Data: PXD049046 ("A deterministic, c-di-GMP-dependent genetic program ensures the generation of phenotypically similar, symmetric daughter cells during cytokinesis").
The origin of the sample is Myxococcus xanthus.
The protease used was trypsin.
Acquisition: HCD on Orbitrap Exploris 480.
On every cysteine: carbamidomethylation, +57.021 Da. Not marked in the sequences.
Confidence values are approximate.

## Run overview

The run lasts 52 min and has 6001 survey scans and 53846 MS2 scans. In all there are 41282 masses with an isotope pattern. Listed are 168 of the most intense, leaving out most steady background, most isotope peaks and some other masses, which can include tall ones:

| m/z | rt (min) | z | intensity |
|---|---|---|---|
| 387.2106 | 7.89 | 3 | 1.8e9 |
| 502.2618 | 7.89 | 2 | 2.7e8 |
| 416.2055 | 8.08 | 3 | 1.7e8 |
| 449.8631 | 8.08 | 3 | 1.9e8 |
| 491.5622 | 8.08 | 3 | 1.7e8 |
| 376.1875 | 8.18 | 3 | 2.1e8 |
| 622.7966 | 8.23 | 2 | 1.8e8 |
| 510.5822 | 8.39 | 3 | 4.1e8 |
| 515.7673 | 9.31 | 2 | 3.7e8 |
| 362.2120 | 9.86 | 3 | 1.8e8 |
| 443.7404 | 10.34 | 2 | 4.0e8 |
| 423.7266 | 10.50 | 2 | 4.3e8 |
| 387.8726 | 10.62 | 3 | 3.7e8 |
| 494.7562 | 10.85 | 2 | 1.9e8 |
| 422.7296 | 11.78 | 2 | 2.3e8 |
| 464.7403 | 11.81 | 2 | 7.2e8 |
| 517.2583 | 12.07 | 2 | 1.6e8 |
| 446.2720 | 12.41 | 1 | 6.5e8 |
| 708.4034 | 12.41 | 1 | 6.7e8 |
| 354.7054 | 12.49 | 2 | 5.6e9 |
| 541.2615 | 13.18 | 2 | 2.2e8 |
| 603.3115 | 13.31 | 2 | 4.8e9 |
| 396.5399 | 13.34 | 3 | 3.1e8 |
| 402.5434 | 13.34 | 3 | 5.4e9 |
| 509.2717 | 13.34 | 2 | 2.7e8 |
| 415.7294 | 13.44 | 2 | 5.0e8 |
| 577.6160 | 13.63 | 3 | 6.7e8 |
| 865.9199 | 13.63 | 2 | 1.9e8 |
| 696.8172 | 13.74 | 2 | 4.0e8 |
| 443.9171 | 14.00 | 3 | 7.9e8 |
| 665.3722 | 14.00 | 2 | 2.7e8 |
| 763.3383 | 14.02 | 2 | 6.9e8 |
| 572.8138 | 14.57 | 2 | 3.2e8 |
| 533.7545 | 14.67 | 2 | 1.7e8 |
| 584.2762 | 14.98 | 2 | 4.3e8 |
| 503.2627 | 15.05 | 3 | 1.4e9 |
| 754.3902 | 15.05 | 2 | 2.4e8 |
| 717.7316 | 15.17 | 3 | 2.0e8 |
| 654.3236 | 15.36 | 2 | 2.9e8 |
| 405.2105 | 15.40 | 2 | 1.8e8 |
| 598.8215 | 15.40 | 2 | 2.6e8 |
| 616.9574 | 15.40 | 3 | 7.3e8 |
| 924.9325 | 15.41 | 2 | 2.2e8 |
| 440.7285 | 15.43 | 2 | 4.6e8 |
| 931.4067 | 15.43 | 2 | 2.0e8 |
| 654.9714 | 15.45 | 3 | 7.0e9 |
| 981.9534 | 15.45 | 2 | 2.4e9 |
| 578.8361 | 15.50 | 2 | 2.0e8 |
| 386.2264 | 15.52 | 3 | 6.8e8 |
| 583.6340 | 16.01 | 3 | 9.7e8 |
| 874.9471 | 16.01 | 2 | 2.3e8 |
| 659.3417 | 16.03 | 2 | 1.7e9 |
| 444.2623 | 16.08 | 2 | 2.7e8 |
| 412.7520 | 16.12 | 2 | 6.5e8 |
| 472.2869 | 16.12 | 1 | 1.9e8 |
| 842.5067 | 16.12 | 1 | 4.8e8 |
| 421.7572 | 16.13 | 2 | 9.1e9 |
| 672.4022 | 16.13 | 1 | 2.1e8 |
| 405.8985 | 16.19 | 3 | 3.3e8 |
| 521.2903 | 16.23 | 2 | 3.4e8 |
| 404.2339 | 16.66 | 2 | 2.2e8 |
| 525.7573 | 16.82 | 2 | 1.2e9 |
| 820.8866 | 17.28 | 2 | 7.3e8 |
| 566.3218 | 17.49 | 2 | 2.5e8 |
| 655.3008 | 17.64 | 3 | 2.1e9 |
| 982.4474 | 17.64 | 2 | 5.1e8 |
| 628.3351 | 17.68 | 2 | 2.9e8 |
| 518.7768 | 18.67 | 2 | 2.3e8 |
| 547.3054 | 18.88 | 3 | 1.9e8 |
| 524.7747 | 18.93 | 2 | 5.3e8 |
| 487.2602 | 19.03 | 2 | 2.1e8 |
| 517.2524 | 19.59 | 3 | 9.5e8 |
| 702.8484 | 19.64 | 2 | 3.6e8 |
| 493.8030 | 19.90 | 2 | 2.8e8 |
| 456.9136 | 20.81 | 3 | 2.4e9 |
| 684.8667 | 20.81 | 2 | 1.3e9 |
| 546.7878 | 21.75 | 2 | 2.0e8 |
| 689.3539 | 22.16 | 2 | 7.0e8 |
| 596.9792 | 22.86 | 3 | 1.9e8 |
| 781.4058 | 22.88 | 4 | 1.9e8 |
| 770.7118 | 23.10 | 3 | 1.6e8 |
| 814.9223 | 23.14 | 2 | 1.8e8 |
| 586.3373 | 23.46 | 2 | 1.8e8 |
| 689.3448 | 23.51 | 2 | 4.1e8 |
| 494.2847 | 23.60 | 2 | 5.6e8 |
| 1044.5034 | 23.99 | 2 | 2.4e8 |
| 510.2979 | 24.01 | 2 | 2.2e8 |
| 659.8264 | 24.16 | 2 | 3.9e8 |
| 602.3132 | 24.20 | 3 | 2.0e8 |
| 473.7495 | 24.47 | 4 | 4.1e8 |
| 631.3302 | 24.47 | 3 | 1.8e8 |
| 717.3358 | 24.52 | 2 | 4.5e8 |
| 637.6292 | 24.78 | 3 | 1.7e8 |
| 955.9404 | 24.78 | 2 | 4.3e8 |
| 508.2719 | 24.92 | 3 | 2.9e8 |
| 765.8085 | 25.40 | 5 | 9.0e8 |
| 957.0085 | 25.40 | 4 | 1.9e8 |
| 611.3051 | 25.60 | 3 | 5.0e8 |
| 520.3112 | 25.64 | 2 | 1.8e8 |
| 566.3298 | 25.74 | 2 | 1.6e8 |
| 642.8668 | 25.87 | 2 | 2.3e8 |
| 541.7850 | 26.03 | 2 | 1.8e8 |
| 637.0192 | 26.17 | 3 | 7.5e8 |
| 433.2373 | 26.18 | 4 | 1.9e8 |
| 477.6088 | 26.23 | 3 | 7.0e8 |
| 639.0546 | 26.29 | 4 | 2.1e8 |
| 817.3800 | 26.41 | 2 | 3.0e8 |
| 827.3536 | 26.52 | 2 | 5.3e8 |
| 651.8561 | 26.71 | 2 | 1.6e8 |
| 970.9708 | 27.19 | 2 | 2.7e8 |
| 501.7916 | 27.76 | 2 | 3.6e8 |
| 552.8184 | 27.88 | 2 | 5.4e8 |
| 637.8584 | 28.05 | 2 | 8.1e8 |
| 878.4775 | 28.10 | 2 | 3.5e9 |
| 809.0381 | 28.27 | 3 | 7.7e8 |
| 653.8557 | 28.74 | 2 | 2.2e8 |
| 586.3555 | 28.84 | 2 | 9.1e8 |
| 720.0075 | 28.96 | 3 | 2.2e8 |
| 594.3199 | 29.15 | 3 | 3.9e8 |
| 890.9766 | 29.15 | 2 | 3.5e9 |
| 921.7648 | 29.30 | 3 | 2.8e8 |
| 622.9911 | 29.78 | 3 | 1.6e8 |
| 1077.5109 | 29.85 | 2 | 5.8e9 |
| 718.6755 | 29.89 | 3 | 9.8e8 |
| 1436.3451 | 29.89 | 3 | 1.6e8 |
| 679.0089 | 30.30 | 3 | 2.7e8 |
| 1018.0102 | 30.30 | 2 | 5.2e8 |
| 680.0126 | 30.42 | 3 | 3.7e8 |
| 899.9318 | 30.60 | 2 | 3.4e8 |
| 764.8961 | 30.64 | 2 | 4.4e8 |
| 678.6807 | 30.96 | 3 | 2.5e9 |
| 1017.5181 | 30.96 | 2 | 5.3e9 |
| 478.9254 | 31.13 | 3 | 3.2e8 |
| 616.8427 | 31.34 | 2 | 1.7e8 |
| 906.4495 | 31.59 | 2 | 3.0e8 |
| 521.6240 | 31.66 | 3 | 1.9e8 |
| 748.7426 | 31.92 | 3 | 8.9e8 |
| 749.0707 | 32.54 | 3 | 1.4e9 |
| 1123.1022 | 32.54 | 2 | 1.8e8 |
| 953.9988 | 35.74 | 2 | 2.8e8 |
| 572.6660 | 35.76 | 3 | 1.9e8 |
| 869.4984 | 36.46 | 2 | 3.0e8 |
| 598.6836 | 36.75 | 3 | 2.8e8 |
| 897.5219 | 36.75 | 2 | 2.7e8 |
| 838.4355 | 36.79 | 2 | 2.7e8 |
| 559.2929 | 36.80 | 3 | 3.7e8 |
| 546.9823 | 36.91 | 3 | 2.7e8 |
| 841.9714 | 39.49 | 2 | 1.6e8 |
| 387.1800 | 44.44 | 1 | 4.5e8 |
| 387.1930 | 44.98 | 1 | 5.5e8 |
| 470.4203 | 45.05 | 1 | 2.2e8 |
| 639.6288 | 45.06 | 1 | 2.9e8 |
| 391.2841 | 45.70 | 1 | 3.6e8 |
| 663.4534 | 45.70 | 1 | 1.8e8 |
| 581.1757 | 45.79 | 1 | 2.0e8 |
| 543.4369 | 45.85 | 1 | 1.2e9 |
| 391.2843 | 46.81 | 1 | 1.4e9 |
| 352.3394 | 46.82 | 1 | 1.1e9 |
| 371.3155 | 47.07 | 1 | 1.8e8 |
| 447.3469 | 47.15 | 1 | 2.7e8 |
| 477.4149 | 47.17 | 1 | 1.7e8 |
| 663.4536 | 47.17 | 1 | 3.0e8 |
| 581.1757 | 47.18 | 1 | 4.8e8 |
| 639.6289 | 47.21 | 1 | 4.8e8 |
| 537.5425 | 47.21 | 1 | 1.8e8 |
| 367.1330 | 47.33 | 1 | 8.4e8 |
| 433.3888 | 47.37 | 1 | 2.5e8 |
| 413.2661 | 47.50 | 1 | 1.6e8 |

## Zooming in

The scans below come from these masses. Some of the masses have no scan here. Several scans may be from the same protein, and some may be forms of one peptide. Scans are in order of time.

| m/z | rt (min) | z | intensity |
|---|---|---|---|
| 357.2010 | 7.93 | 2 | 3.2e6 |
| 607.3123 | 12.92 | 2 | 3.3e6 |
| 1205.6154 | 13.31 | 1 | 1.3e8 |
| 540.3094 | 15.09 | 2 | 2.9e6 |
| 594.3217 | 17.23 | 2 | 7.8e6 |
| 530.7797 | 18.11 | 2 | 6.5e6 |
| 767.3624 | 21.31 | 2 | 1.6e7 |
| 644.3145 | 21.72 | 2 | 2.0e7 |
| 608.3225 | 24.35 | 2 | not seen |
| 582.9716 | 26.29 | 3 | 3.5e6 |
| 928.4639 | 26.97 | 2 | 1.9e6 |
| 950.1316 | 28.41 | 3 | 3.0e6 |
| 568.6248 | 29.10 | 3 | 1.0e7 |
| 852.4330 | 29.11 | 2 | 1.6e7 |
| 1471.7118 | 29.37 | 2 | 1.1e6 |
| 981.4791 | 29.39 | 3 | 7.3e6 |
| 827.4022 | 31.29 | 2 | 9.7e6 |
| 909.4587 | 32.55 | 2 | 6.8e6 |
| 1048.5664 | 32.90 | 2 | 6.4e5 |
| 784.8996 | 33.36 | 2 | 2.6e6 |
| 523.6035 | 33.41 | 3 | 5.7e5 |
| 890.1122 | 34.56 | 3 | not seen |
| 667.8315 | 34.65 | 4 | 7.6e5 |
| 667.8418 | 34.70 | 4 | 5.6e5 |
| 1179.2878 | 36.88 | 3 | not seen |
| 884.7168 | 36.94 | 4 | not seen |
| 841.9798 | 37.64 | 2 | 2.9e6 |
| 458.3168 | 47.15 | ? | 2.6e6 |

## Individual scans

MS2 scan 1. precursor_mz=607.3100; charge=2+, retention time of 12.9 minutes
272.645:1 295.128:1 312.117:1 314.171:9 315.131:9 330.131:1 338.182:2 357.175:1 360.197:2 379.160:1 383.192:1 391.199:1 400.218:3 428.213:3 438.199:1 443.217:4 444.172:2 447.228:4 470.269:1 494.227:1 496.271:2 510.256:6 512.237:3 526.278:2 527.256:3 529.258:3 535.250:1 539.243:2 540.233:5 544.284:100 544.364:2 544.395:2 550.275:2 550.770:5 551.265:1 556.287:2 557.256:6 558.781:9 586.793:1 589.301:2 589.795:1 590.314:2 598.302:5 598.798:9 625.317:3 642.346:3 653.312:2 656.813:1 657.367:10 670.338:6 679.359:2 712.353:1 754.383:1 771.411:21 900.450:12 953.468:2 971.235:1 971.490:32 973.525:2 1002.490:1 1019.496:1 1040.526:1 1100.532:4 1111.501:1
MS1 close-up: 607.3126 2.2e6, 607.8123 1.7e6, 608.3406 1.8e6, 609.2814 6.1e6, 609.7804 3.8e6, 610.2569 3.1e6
Best hit: LEAENIPSGGAR
Reliability: 99%
Source protein: histidine kinase (pilS2, Q306N8)
Matched peaks: 544.284 y6, 971.490 y10, 771.411 y8, 900.450 y9, 657.367 y7, 598.798 parent-NH3++, 314.171 b3, 315.131 internal AEN, 557.256 b5, 670.338 b6, 540.233 b5-NH3, 550.770 y11++, 598.302 parent-H2O++, 1100.532 y11, 443.217 b4, 447.228 y5, 428.213 internal AENI, 529.258 a5, 642.346 a6, 527.256 y6-NH3, 653.312 b6-NH3, 539.243 b5-H2O, 444.172 internal EAEN, 526.278 y6-H2O, 360.197 y4, 953.468 y10-H2O, 312.117 internal EAE-H2O, 754.383 y8-NH3, 330.131 internal EAE, 357.175 internal ENI, 272.645 y6++

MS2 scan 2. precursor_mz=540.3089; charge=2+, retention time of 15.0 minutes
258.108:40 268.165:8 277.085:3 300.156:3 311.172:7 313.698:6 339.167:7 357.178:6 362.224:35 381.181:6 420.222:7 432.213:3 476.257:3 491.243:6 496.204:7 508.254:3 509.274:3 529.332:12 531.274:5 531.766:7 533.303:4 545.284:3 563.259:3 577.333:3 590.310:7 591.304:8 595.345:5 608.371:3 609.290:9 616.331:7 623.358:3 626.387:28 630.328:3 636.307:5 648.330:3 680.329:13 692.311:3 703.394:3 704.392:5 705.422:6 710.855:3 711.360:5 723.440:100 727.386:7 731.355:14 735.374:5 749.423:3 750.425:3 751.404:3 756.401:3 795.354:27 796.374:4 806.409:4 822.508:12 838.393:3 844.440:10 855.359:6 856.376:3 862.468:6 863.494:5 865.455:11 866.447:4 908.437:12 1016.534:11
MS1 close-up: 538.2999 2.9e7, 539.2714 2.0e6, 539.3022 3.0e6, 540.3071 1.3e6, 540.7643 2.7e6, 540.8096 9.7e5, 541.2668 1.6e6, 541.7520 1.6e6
Best hit: EQVPPPLTAK
Reliability: 99%
Source protein: Lipoprotein (HNV28_34015, A0A7Y4IQ32)
Matched peaks: 723.440 y7, 258.108 b2, 362.224 y7++, 626.387 y6, 822.508 y8, 529.332 y5, 339.167 b3-H2O, 357.178 b3, 313.698 y6++, 862.468 b8, 630.328 b6-H2O, 648.330 b6, 608.371 y6-H2O, 577.333 internal PPPLTA
Further peaks fit a co-eluting peptide: ATLDALDSM(+15.99)K/2 at m/z 540.77, with 381.181 y3, 496.204 y4, 609.290 y5, 680.329 y6, 795.354 y7, 908.437 y8

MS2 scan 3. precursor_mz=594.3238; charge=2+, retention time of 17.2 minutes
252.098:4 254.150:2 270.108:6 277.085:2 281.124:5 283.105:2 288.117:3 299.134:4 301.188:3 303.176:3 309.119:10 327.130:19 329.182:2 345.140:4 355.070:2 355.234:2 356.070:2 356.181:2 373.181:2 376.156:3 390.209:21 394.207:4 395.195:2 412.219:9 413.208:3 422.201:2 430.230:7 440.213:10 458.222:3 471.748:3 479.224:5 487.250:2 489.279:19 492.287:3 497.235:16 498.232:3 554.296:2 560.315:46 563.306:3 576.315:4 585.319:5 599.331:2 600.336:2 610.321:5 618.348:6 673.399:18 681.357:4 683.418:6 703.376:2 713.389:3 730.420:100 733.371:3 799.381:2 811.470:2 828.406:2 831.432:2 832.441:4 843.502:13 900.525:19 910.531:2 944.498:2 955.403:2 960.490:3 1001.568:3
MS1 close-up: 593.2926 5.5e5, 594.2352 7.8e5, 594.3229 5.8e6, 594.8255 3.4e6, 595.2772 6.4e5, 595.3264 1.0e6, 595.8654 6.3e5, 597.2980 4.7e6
Best hit: EGTGLGLAVSQR
Reliability: 99%
Source protein: histidine kinase (pilS2, Q306N8)
Matched peaks: 730.420 y7, 560.315 y5, 390.209 y3, 327.130 b4-H2O, 900.525 y9, 489.279 y4, 673.399 y6, 497.235 b6-H2O, 843.502 y8, 440.213 b5-H2O, 430.230 a5, 270.108 b3-H2O, 585.319 parent-H2O++, 610.321 b7-H2O, 345.140 b4, 681.357 b8-H2O, 492.287 y10-H2O++, 1001.568 y10, 458.222 b5, 303.176 y2, 288.117 b3, 713.389 y7-NH3, 329.182 internal GTGL, 373.181 y3-NH3
Further peaks fit a co-eluting peptide: LLQVDPSTVSK/2 at m/z 593.84, with 355.234 b3, 618.348 y6, 733.371 y7, 832.441 y8

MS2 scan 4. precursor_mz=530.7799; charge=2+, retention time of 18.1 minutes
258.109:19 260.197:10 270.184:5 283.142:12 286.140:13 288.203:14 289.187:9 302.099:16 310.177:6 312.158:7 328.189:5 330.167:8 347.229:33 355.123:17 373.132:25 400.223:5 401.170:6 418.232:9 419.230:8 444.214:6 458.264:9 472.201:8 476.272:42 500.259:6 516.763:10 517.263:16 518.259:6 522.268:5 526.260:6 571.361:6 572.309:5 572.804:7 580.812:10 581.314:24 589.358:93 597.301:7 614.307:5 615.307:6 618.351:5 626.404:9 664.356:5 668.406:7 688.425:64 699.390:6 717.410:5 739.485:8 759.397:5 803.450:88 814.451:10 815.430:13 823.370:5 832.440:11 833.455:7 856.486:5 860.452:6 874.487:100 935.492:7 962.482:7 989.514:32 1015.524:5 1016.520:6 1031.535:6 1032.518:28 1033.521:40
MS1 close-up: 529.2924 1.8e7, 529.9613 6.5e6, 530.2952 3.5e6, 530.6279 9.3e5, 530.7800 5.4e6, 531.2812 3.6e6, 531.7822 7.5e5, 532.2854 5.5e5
Best hit: ADADVLESIK
Reliability: 50%
Not ruled out: ADADVIESIK (confidence 50%)
Source protein: Lipoprotein (HNV28_34015, A0A7Y4IQ32)
Matched peaks, taking the likeliest candidate: 874.487 y8, 589.358 y5, 803.450 y7, 688.425 y6, 476.272 y4, 347.229 y3, 989.514 y9, 373.132 b4, 258.109 b3, 355.123 b4-H2O, 302.099 internal DAD, 286.140 internal ADV, 260.197 y2, 458.264 y4-H2O, 330.167 internal LES, 472.201 b5, 401.170 internal DADV, 522.268 parent-NH3++, 856.486 y8-H2O, 328.189 internal DVL

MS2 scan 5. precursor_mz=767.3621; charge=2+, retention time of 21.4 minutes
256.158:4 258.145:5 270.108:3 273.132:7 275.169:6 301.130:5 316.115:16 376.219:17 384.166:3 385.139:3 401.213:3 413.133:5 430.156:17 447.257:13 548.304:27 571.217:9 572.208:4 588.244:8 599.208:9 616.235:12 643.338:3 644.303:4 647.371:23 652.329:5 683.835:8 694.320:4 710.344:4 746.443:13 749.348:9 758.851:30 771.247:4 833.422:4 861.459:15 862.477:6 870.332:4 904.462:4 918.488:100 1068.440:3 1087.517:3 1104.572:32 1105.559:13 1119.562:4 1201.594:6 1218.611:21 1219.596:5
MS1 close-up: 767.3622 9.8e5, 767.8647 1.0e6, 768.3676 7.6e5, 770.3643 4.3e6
Best hit: DAENWGDVVTATQK
Reliability: 99%
Source protein: Lipoprotein (HNV28_34015, A0A7Y4IQ32)
Matched peaks: 918.488 y9, 1104.572 y10, 758.851 parent-NH3++, 548.304 y5, 647.371 y6, 1218.611 y11, 376.219 y3, 430.156 b4, 316.115 b3, 861.459 y8, 746.443 y7, 447.257 y4, 616.235 b5, 599.208 b5-NH3, 588.244 a5, 275.169 y2, 1201.594 y11-NH3, 258.145 y2-NH3, 301.130 internal NW, 413.133 b4-NH3, 870.332 b8-NH3

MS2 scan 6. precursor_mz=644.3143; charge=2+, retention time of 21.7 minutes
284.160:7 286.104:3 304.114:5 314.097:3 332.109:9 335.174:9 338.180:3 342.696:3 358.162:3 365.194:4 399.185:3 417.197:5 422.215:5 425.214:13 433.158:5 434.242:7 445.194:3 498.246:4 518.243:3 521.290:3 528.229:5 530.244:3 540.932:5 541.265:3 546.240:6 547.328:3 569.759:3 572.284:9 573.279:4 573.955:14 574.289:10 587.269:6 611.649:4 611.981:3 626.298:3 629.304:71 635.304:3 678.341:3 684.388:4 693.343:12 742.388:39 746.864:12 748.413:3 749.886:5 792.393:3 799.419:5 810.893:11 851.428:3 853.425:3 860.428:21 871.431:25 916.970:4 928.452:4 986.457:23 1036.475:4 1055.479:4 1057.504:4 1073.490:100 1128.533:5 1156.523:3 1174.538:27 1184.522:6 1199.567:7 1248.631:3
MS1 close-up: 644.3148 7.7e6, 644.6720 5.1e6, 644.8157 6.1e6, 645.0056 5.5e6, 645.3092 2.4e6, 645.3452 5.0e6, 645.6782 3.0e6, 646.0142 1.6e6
Best hit: LTSDELGFSYR
Reliability: 99%
Source protein: Lipoprotein (HNV28_34015, A0A7Y4IQ32)
Matched peaks: 1073.490 y9, 629.304 y5, 742.388 y6, 1174.538 y10, 871.431 y7, 986.457 y8, 425.214 y3, 572.284 y4, 332.109 internal SDE, 284.160 b3-H2O, 546.240 b5, 433.158 internal TSDE, 528.229 b5-H2O, 304.114 internal TSD, 417.197 b4, 1055.479 y9-H2O, 399.185 b4-H2O, 445.194 internal SDEL, 518.243 a5, 338.180 y2, 314.097 internal SDE-H2O, 853.425 y7-H2O, 286.104 internal TSD-H2O, 1156.523 y10-H2O, 358.162 internal DEL, 635.304 parent-H2O++
Further peaks fit a co-eluting peptide: VIVGAHGVAAEEDHLVMGK/3 at m/z 644.67, with 335.174 y3, 434.242 y4, 547.328 y5, 684.388 y6, 928.452 y8, 1057.504 y9, 1128.533 y10, 1199.567 y11

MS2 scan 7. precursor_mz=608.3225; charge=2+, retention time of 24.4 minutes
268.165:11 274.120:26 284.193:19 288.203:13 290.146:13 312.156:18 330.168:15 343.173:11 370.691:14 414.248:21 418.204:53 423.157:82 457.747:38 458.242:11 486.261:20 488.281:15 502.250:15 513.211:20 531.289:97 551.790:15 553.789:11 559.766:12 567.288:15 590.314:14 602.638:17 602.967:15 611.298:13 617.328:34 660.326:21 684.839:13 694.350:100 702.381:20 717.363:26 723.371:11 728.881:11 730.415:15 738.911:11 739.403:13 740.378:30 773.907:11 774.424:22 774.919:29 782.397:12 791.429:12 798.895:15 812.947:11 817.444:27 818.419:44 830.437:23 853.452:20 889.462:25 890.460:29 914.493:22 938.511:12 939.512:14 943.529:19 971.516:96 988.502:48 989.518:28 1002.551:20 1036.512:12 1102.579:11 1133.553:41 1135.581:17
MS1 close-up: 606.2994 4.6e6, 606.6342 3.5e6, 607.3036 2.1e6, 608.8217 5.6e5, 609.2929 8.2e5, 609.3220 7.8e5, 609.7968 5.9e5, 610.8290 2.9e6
Best hit: LMGPSLEAELR
Reliability: 99%
Source protein: RNA-binding transcriptional accessory protein (BHS09_06870, A0AAE6FWL5)
Matched peaks: 971.516 y9, 457.747 y8++, 617.328 y5, 817.444 y7, 914.493 y8, 486.261 y9++, 551.790 y10++, 488.281 y4, 730.415 y6, 288.203 y2

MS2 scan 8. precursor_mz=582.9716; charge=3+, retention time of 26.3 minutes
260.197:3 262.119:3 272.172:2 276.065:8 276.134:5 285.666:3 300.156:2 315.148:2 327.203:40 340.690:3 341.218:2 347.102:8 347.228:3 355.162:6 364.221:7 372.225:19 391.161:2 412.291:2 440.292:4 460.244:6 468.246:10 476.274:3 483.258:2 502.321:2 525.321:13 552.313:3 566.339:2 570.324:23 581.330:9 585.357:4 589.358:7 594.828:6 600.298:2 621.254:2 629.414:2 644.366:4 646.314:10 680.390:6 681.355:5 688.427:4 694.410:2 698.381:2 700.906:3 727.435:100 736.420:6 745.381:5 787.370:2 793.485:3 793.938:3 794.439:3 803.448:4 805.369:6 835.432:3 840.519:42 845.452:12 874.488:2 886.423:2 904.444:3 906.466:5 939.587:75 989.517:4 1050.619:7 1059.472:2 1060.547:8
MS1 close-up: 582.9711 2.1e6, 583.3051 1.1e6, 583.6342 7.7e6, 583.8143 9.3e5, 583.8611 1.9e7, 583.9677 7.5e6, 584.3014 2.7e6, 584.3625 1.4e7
Best hit: CDALVKADADVLESIK
Reliability: 45%
Not ruled out: CDALVKADADVIESIK (confidence 45%)
Source protein: Lipoprotein (HNV28_34015, A0A7Y4IQ32)
Matched peaks, taking the likeliest candidate: 276.065 b2, 347.102 b3, 1060.547 y10, 589.358 y5, 736.420 y14++, 594.828 y11++, 803.448 y7, 644.366 y12++, 989.517 y9, 688.427 y6, 476.274 y4, 700.906 y13++, 794.439 y15++ isotope, 347.228 y3, 260.197 y2, 793.938 y15++, 1059.472 b10, 874.488 y8
Further peaks fit a co-eluting peptide: AITEFNEVFQPTPGAK/3 at m/z 583.63, with 372.225 y4, 570.324 y6, 698.381 y7, 805.369 b7, 845.452 y8, 904.444 b8

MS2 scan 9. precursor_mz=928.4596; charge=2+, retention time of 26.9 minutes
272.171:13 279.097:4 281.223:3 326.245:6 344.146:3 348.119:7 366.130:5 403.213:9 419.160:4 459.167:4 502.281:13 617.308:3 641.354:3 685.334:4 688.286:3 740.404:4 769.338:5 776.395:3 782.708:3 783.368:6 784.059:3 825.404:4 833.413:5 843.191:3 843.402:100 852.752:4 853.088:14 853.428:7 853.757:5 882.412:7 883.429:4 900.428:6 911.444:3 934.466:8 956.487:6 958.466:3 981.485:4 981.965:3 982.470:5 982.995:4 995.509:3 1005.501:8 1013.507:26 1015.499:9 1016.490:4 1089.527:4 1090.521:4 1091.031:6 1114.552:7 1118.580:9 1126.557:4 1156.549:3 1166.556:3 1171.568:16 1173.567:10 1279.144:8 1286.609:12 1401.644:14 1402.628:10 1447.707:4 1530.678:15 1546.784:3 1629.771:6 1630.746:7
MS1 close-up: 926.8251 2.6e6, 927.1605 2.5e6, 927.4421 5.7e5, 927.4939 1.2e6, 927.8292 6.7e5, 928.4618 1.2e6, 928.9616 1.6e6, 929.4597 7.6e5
Best hit: LLVEDDGTGIPEDVMPR
Reliability: 99%
Source protein: histidine kinase (pilS2, Q306N8)
Matched peaks: 843.402 b8, 1013.507 b10, 1171.568 y11, 1530.678 y14, 1401.644 y13, 272.171 y2, 502.281 y4, 1286.609 y12, 403.213 y3, 882.412 b9-H2O, 1114.552 y10, 326.245 b3, 900.428 b9, 956.487 y8, 1629.771 y15, 825.404 b8-H2O, 685.334 b6, 995.509 b10-H2O, 344.146 internal VED, 617.308 y5

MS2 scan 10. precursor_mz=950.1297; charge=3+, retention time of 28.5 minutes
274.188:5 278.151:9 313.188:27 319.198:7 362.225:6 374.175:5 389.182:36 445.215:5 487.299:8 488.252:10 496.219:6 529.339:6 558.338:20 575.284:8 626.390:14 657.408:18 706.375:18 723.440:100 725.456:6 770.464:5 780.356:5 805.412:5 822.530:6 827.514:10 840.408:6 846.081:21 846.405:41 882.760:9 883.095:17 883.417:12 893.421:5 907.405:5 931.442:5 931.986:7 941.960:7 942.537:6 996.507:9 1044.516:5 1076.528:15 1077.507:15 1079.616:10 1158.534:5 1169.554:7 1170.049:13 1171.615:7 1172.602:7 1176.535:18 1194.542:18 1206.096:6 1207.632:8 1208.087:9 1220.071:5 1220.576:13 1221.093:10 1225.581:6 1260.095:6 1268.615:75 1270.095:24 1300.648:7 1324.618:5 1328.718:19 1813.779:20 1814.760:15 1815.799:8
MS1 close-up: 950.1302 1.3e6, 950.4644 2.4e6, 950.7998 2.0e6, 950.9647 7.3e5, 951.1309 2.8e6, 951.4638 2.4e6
Compared with scan 2, this peptide measures about 1768.76 Da heavier. Recurring here: scan 2's y5, y6, y7 and y7++.
Best hit: LAQPTWCECYANFKEQVPPPLTAK
Reliability: 90%
Source protein: Lipoprotein (HNV28_34015, A0A7Y4IQ32)
Matched peaks: 723.440 y7, 1268.615 y21++, 313.188 b3, 1076.528 y18++, 626.390 y6, 1170.049 y19++ isotope, 1220.576 y20++ isotope, 1079.616 y10, 996.507 y17++, 931.986 y16++, 1169.554 y19++, 319.198 y3, 529.339 y5, 362.225 y7++, 496.219 internal YANF, 1260.095 y21-NH3++, 1220.071 y20++

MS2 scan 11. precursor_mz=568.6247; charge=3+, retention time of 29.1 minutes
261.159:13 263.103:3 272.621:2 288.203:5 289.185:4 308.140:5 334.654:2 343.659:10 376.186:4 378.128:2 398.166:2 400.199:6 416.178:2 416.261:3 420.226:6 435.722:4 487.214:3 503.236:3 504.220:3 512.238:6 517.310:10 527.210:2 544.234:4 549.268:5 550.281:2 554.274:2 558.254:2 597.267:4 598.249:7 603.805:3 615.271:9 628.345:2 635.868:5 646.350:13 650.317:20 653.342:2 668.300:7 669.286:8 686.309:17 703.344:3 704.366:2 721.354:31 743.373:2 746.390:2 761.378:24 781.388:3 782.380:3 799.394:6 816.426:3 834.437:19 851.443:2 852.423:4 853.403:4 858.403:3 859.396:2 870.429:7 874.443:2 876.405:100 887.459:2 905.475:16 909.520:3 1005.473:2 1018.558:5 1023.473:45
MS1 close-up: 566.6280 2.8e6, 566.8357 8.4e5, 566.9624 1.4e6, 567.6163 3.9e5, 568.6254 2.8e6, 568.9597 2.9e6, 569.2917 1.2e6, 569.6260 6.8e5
Best hit: QATDQAALALATEMAAK
Reliability: 99%
Source protein: Lipoprotein (HNV28_34015, A0A7Y4IQ32)
Matched peaks: 721.354 y7, 650.317 y6, 834.437 y8, 686.309 b7, 905.475 y9, 615.271 b6, 669.286 b7-NH3, 870.429 b9, 598.249 b6-NH3, 668.300 b7-H2O, 420.226 y4, 799.394 b8, 549.268 y5, 1018.558 y10, 289.185 y3, 852.423 b9-H2O, 853.403 b9-NH3, 544.234 b5, 597.267 b6-H2O, 703.344 y7-H2O, 781.388 b8-H2O, 816.426 y8-H2O, 416.178 b4, 527.210 b5-NH3, 398.166 b4-H2O, 887.459 y9-H2O

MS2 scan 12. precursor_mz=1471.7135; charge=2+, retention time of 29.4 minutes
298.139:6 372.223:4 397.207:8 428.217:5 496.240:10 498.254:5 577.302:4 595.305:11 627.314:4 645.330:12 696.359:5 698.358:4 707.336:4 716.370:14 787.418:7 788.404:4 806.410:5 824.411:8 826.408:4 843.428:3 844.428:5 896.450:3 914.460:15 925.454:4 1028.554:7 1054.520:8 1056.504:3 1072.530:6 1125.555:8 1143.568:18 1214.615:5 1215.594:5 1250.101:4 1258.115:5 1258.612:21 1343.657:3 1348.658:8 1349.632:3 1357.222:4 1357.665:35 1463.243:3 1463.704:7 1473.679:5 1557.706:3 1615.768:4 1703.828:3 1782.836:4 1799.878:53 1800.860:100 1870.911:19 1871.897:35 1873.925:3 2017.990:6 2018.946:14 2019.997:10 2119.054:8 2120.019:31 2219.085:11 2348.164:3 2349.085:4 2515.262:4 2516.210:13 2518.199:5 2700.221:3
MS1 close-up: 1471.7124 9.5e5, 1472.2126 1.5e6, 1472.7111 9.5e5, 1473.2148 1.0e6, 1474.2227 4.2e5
Best hit: TQPTPAEVTFAPSGNTEADQLAACLQPK
Reliability: 99%
Source protein: Lipoprotein (HNV28_34015, A0A7Y4IQ32)
Matched peaks: 1799.878 b18, 1870.911 y18, 1143.568 b11, 716.370 y6, 645.330 y5, 595.305 internal PTPAEV, 496.240 internal PTPAE, 1125.555 b11-H2O, 397.207 internal PAEV, 1348.658 y26-NH3++, 1054.520 b10-H2O, 824.411 b8, 2119.054 y20, 787.418 y7, 1028.554 y9, 1072.530 b10, 2017.990 y19, 298.139 internal PAE, 806.410 b8-H2O, 1258.115 y24++, 1214.615 y11, 428.217 b4, 498.254 internal PAEVT, 707.336 b7-H2O, 1782.836 b18-NH3, 372.223 y3, 925.454 b9, 2515.262 y24, 1615.768 y15, 1343.657 y12

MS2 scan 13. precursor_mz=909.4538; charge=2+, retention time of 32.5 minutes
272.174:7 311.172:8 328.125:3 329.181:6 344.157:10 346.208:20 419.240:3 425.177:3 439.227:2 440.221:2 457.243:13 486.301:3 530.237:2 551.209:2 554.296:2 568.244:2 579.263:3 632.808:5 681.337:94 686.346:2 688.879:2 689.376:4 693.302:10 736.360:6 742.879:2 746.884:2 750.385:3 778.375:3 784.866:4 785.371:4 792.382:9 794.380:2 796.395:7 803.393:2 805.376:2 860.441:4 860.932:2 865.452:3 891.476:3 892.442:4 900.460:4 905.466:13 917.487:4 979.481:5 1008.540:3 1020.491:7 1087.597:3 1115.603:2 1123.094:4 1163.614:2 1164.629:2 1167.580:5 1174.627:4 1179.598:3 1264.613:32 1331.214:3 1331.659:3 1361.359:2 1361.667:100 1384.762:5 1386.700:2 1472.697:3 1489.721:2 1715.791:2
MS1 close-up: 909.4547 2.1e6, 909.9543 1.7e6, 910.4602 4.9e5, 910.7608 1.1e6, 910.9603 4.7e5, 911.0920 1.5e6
Best hit: ITNQPPFDLVNCFPR
Reliability: 99%
Source protein: Lipoprotein (HNV28_34015, A0A7Y4IQ32)
Matched peaks: 1361.667 y11, 681.337 y11++, 1264.613 y10, 457.243 b4, 905.466 y7, 344.157 internal TNQ, 792.382 y6, 311.172 b3-H2O, 1020.491 y8, 272.174 y2, 736.360 y12-H2O++, 329.181 b3, 632.808 y10++, 579.263 y4, 419.240 y3, 1472.697 y12-NH3, 1489.721 y12, 439.227 b4-H2O, 554.296 b5, 686.346 internal PFDLVN

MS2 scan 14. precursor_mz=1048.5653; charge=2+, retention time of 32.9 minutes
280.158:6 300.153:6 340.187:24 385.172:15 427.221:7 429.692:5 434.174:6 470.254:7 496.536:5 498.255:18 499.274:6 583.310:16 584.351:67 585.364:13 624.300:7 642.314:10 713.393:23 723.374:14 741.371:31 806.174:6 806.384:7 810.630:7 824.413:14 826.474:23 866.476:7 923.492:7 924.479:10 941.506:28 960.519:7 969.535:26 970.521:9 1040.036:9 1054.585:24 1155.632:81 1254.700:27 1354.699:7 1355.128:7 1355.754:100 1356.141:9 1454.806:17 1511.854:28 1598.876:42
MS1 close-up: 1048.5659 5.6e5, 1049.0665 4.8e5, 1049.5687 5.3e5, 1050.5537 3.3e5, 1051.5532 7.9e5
Best hit: ASPELSGVTVTLDLEPGALAR
Reliability: 99%
Source protein: histidine kinase (pilS2, Q306N8)
Matched peaks: 1355.754 y13, 1155.632 b12, 584.351 y6, 1598.876 y16, 741.371 b8, 941.506 b10, 1511.854 y15, 1254.700 y12, 969.535 y19++, 340.187 internal PEL, 1054.585 y10, 826.474 y8, 713.393 y7, 498.255 b5, 1454.806 y14, 583.310 internal PELSGV, 385.172 b4, 824.413 b9-H2O, 723.374 b8-H2O, 642.314 b7, 924.479 y9-NH3, 1040.036 parent-NH3++, 923.492 b10-H2O, 624.300 b7-H2O, 960.519 y19-H2O++, 427.221 internal SPEL

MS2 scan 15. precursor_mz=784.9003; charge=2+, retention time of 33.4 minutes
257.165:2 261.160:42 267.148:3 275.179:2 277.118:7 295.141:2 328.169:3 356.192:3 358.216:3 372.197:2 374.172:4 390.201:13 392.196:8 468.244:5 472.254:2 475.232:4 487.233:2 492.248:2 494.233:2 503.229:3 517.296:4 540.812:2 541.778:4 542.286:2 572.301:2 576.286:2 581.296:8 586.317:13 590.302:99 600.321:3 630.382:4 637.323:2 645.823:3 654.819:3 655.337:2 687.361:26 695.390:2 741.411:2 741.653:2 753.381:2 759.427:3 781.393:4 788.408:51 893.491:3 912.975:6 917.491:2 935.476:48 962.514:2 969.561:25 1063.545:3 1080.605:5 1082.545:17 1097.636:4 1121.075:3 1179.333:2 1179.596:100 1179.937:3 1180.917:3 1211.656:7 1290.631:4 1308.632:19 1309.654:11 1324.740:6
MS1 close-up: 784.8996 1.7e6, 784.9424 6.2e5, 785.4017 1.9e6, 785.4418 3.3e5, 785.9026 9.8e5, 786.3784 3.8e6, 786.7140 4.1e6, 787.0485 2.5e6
Best hit: LFEPFFTTK(+226.08)GR
Reliability: 90%
Source protein: histidine kinase (pilS2, Q306N8)
Matched peaks: 1179.596 y8, 590.302 y8++, 788.408 y5, 935.476 y6, 261.160 b2, 687.361 y4, 1308.632 y9, 1082.545 y7, 390.201 b3, 586.317 y3, 581.296 y8-H2O++, 392.196 internal PFF, 277.118 internal FE, 468.244 y6++, 374.172 internal FEP, 1290.631 y9-H2O, 541.778 y7++, 781.393 b6, 654.819 y9++, 645.823 y9-H2O++

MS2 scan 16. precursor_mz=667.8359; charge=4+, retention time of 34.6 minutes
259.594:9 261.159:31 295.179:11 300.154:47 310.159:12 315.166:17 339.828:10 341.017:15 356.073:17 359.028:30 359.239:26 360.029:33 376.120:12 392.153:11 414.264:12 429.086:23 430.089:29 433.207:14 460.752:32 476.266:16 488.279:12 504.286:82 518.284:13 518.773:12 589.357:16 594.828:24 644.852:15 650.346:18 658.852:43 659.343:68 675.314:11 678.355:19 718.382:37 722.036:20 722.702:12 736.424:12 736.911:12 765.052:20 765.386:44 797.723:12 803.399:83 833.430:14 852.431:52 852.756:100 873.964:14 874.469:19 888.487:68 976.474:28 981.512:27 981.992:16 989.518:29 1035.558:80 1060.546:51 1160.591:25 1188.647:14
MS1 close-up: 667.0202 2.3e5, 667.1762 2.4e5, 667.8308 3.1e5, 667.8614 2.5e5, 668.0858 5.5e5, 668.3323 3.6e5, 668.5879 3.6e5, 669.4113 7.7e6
Best hit: LFDEMASKCDALVKADADVLESIK
Reliability: 50%
Not ruled out: LFDEMASKCDALVKADADVIESIK (confidence 50%)
Source protein: Lipoprotein (HNV28_34015, A0A7Y4IQ32)
Matched peaks, taking the likeliest candidate: 803.399 y22+++, 852.431 y23+++, 1060.546 y10, 765.386 y21+++ isotope, 261.159 b2, 989.518 y9, 981.512 y18++, 594.828 y11++, 765.052 y21+++, 722.036 y20+++, 874.469 y16++ isotope, 678.355 y19+++, 315.166 internal KAD, 476.266 y4, 589.357 y5, 1188.647 y11, 873.964 y16++, 376.120 internal DEM, 736.424 y14++, 295.179 y5++
Further peaks fit a co-eluting peptide: DAIFGLDVPLM(+15.99)K/2 at m/z 667.85, with 300.154 b3, 504.286 y4, 718.382 y6, 888.487 y8, 1035.558 y9

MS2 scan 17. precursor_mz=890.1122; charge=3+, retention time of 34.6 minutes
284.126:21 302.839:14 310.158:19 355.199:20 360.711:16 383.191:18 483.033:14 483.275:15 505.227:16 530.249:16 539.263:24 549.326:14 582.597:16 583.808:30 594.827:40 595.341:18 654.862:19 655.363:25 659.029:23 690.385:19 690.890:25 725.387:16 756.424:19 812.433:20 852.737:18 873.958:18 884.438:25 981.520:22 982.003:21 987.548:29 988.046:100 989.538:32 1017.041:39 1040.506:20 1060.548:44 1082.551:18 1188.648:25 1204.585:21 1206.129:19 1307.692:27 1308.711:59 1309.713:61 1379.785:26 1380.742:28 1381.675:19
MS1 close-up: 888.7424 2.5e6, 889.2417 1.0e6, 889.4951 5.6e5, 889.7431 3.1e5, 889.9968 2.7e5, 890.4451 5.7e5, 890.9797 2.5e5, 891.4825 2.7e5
Best hit: LFDEMASKCDALVKADADVLESIK
Reliability: 45%
Not ruled out: LFDEMASKCDALVKADADVIESIK (confidence 45%)
Source protein: Lipoprotein (HNV28_34015, A0A7Y4IQ32)
Matched peaks, taking the likeliest candidate: 1060.548 y10, 594.827 y11++, 1017.041 y19++, 1188.648 y11, 884.438 parent-NH3+++, 981.520 y18++, 1204.585 y22++, 1040.506 b19++, 1082.551 y20++, 873.958 y16++, 505.227 b4

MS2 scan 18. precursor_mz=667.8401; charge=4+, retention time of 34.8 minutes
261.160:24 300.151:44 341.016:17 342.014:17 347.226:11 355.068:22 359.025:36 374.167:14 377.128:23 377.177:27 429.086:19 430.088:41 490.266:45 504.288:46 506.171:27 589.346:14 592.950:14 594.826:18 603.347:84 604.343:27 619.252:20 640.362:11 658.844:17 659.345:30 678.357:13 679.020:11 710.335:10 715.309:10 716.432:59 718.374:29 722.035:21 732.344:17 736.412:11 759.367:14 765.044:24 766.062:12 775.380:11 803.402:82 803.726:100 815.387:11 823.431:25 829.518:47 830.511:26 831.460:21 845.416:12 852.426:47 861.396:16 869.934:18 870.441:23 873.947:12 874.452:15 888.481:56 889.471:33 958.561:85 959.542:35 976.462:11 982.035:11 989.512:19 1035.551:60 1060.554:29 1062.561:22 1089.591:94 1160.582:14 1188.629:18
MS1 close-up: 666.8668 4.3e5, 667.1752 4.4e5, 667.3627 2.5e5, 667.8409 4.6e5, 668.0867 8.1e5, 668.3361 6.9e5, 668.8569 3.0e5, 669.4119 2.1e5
Best hit: LFDEMASKCDALVKADADVLESIK
Reliability: 45%
Not ruled out: LFDEMASKCDALVKADADVIESIK (confidence 45%)
Source protein: Lipoprotein (HNV28_34015, A0A7Y4IQ32)
Matched peaks, taking the likeliest candidate: 803.726 b22+++, 803.402 y22+++, 852.426 y23+++, 1060.554 y10, 765.044 y21+++, 261.160 b2, 722.035 y20+++, 989.512 y9, 594.826 y11++, 1188.629 y11, 732.344 b13-NH3++, 874.452 y16++ isotope, 589.346 y5, 678.357 y19+++, 873.947 y16++, 347.226 y3, 736.412 y14++
Further peaks fit a co-eluting peptide: DAIFGLDVPLM(+15.99)K/2 at m/z 667.85, with 603.347 y5, 718.374 y6, 831.460 y7, 888.481 y8, 1035.551 y9

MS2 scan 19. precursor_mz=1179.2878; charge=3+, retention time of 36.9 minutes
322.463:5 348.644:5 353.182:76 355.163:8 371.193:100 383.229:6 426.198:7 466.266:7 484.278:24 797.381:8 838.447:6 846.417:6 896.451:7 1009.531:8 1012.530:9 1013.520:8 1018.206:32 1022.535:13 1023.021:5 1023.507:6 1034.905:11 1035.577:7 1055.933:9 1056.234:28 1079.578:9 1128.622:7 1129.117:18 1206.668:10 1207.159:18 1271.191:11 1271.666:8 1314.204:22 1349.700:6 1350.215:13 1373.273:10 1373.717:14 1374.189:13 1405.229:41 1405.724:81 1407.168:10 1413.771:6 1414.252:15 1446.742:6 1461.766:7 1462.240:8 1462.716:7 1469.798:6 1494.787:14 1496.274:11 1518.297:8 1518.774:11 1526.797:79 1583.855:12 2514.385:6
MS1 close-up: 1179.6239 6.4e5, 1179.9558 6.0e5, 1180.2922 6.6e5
Best hit: ELQLPEQASQGVVLGALLTTRPQVM(+15.99)ECLVDPK
Reliability: 90%
Source protein: Lipoprotein (HNV28_34015, A0A7Y4IQ32)
Matched peaks: 371.193 b3, 1405.724 y26-NH3++ isotope, 1526.797 y28++, 353.182 b3-H2O, 1405.229 y26-NH3++, 484.278 b4, 1314.204 y24++, 1207.159 b23-NH3++, 1022.535 y18++, 1206.668 y22++, 1518.297 y28-NH3++, 1013.520 y18-H2O++, 355.163 internal PEQ, 426.198 internal PEQA, 466.266 b4-H2O, 1128.622 y20++

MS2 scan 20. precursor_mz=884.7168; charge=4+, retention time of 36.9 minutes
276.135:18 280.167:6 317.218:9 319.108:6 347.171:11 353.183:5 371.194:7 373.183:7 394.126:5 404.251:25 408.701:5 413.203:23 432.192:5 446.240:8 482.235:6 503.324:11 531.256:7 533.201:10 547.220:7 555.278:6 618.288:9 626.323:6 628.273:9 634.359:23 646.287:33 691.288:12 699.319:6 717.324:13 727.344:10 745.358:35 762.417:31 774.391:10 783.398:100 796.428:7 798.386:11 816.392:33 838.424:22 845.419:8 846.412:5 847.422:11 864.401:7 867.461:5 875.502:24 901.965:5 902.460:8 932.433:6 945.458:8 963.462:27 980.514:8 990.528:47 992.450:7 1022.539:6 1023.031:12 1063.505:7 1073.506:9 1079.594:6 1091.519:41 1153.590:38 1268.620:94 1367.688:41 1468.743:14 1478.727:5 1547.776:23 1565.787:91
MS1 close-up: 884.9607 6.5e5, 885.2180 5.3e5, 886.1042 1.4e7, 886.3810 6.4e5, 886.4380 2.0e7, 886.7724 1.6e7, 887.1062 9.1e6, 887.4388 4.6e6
Best hit: ELQLPEQASQGVVLGALLTTRPQVM(+15.99)ECLVDPK
Reliability: 60%
Source protein: Lipoprotein (HNV28_34015, A0A7Y4IQ32), if the peptide is right
Matched peaks: 838.424 b7, 845.419 y14++, 902.460 y15++ isotope, 371.194 b3, 1022.539 y18++, 901.965 y15++, 353.183 b3-H2O

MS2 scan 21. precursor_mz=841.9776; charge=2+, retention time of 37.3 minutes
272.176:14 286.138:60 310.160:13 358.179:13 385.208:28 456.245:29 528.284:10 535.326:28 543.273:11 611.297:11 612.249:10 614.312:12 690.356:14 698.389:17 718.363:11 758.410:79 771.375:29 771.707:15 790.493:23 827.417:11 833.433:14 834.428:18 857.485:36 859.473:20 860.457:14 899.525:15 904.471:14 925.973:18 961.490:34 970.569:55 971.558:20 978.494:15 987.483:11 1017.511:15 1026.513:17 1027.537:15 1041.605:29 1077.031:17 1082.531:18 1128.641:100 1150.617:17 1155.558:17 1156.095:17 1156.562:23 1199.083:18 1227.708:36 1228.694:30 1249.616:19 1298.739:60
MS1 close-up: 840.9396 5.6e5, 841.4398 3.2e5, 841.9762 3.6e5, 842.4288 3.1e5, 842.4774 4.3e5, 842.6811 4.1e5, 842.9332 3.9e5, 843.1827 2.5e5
Best hit: DLGVAVSALVGNAELVR
Reliability: 99%
Source protein: RNA-binding transcriptional accessory protein (BHS09_06870, A0AAE6FWL5)
Matched peaks: 1128.641 y11, 758.410 y7, 286.138 b3, 1298.739 y13, 970.569 y9, 857.485 y8, 1227.708 y12, 456.245 b5, 1041.605 y10, 385.208 b4, 1150.617 b13-NH3

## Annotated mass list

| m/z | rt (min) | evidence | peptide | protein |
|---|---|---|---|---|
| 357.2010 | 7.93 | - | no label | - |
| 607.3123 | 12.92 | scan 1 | LEAENIPSGGAR | pilS2 |
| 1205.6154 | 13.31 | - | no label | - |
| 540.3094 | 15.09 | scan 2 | EQVPPPLTAK | Lipoprotein (A0A7Y4IQ32) |
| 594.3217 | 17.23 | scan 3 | EGTGLGLAVSQR | pilS2 |
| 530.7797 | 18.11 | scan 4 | ADADVLESIK (I or L uncertain) | Lipoprotein (A0A7Y4IQ32) |
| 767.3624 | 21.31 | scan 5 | DAENWGDVVTATQK | Lipoprotein (A0A7Y4IQ32) |
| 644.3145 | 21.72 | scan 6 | LTSDELGFSYR | Lipoprotein (A0A7Y4IQ32) |
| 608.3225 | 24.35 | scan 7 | LMGPSLEAELR | RNA-binding transcriptional accessory protein (A0AAE6FWL5) |
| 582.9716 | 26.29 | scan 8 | CDALVKADADVLESIK (I or L uncertain) | Lipoprotein (A0A7Y4IQ32) |
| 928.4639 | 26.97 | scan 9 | LLVEDDGTGIPEDVMPR | pilS2 |
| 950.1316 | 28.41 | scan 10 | LAQPTWCECYANFKEQVPPPLTAK | Lipoprotein (A0A7Y4IQ32) |
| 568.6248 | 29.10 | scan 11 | QATDQAALALATEMAAK | Lipoprotein (A0A7Y4IQ32) |
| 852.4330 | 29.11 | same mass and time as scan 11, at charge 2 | QATDQAALALATEMAAK | Lipoprotein (A0A7Y4IQ32) |
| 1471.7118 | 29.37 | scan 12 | TQPTPAEVTFAPSGNTEADQLAACLQPK | Lipoprotein (A0A7Y4IQ32) |
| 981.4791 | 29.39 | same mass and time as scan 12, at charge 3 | TQPTPAEVTFAPSGNTEADQLAACLQPK | Lipoprotein (A0A7Y4IQ32) |
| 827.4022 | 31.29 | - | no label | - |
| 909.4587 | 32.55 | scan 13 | ITNQPPFDLVNCFPR | Lipoprotein (A0A7Y4IQ32) |
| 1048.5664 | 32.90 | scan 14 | ASPELSGVTVTLDLEPGALAR | pilS2 |
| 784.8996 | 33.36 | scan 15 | LFEPFFTTK(+226.08)GR | pilS2 |
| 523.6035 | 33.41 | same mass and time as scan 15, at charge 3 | LFEPFFTTK(+226.08)GR | pilS2 |
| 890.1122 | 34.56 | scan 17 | LFDEMASKCDALVKADADVLESIK (I or L uncertain) | Lipoprotein (A0A7Y4IQ32) |
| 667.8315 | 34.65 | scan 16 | LFDEMASKCDALVKADADVLESIK (I or L uncertain) | Lipoprotein (A0A7Y4IQ32) |
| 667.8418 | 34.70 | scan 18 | LFDEMASKCDALVKADADVLESIK (I or L uncertain) | Lipoprotein (A0A7Y4IQ32) |
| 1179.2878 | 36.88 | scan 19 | ELQLPEQASQGVVLGALLTTRPQVM(+15.99)ECLVDPK | Lipoprotein (A0A7Y4IQ32) |
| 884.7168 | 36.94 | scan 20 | ELQLPEQASQGVVLGALLTTRPQVM(+15.99)ECLVDPK (uncertain) | Lipoprotein (A0A7Y4IQ32), if the peptide is right |
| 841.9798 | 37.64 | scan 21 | DLGVAVSALVGNAELVR | RNA-binding transcriptional accessory protein (A0AAE6FWL5) |
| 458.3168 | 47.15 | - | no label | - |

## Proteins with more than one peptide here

- Scans 1, 3, 9, 14 and 15: 5 peptides of histidine kinase (pilS2, Q306N8). These scans cover residues 246-266, 306-345 and 354-365 of its 373 residues.
- Scans 2, 4, 5, 6, 8, 10, 11, 12, 13, 16, 17, 18 and 19: 11 peptides of Lipoprotein (HNV28_34015, A0A7Y4IQ32). These scans cover residues 38-84, 174-197, 203-230, 238-248, 313-336 and 339-369 of its 397 residues. Scan 20 may belong here too.
- Scans 7 and 21: 2 peptides of RNA-binding transcriptional accessory protein (BHS09_06870, A0AAE6FWL5). These scans cover residues 278-288 and 574-590 of its 784 residues.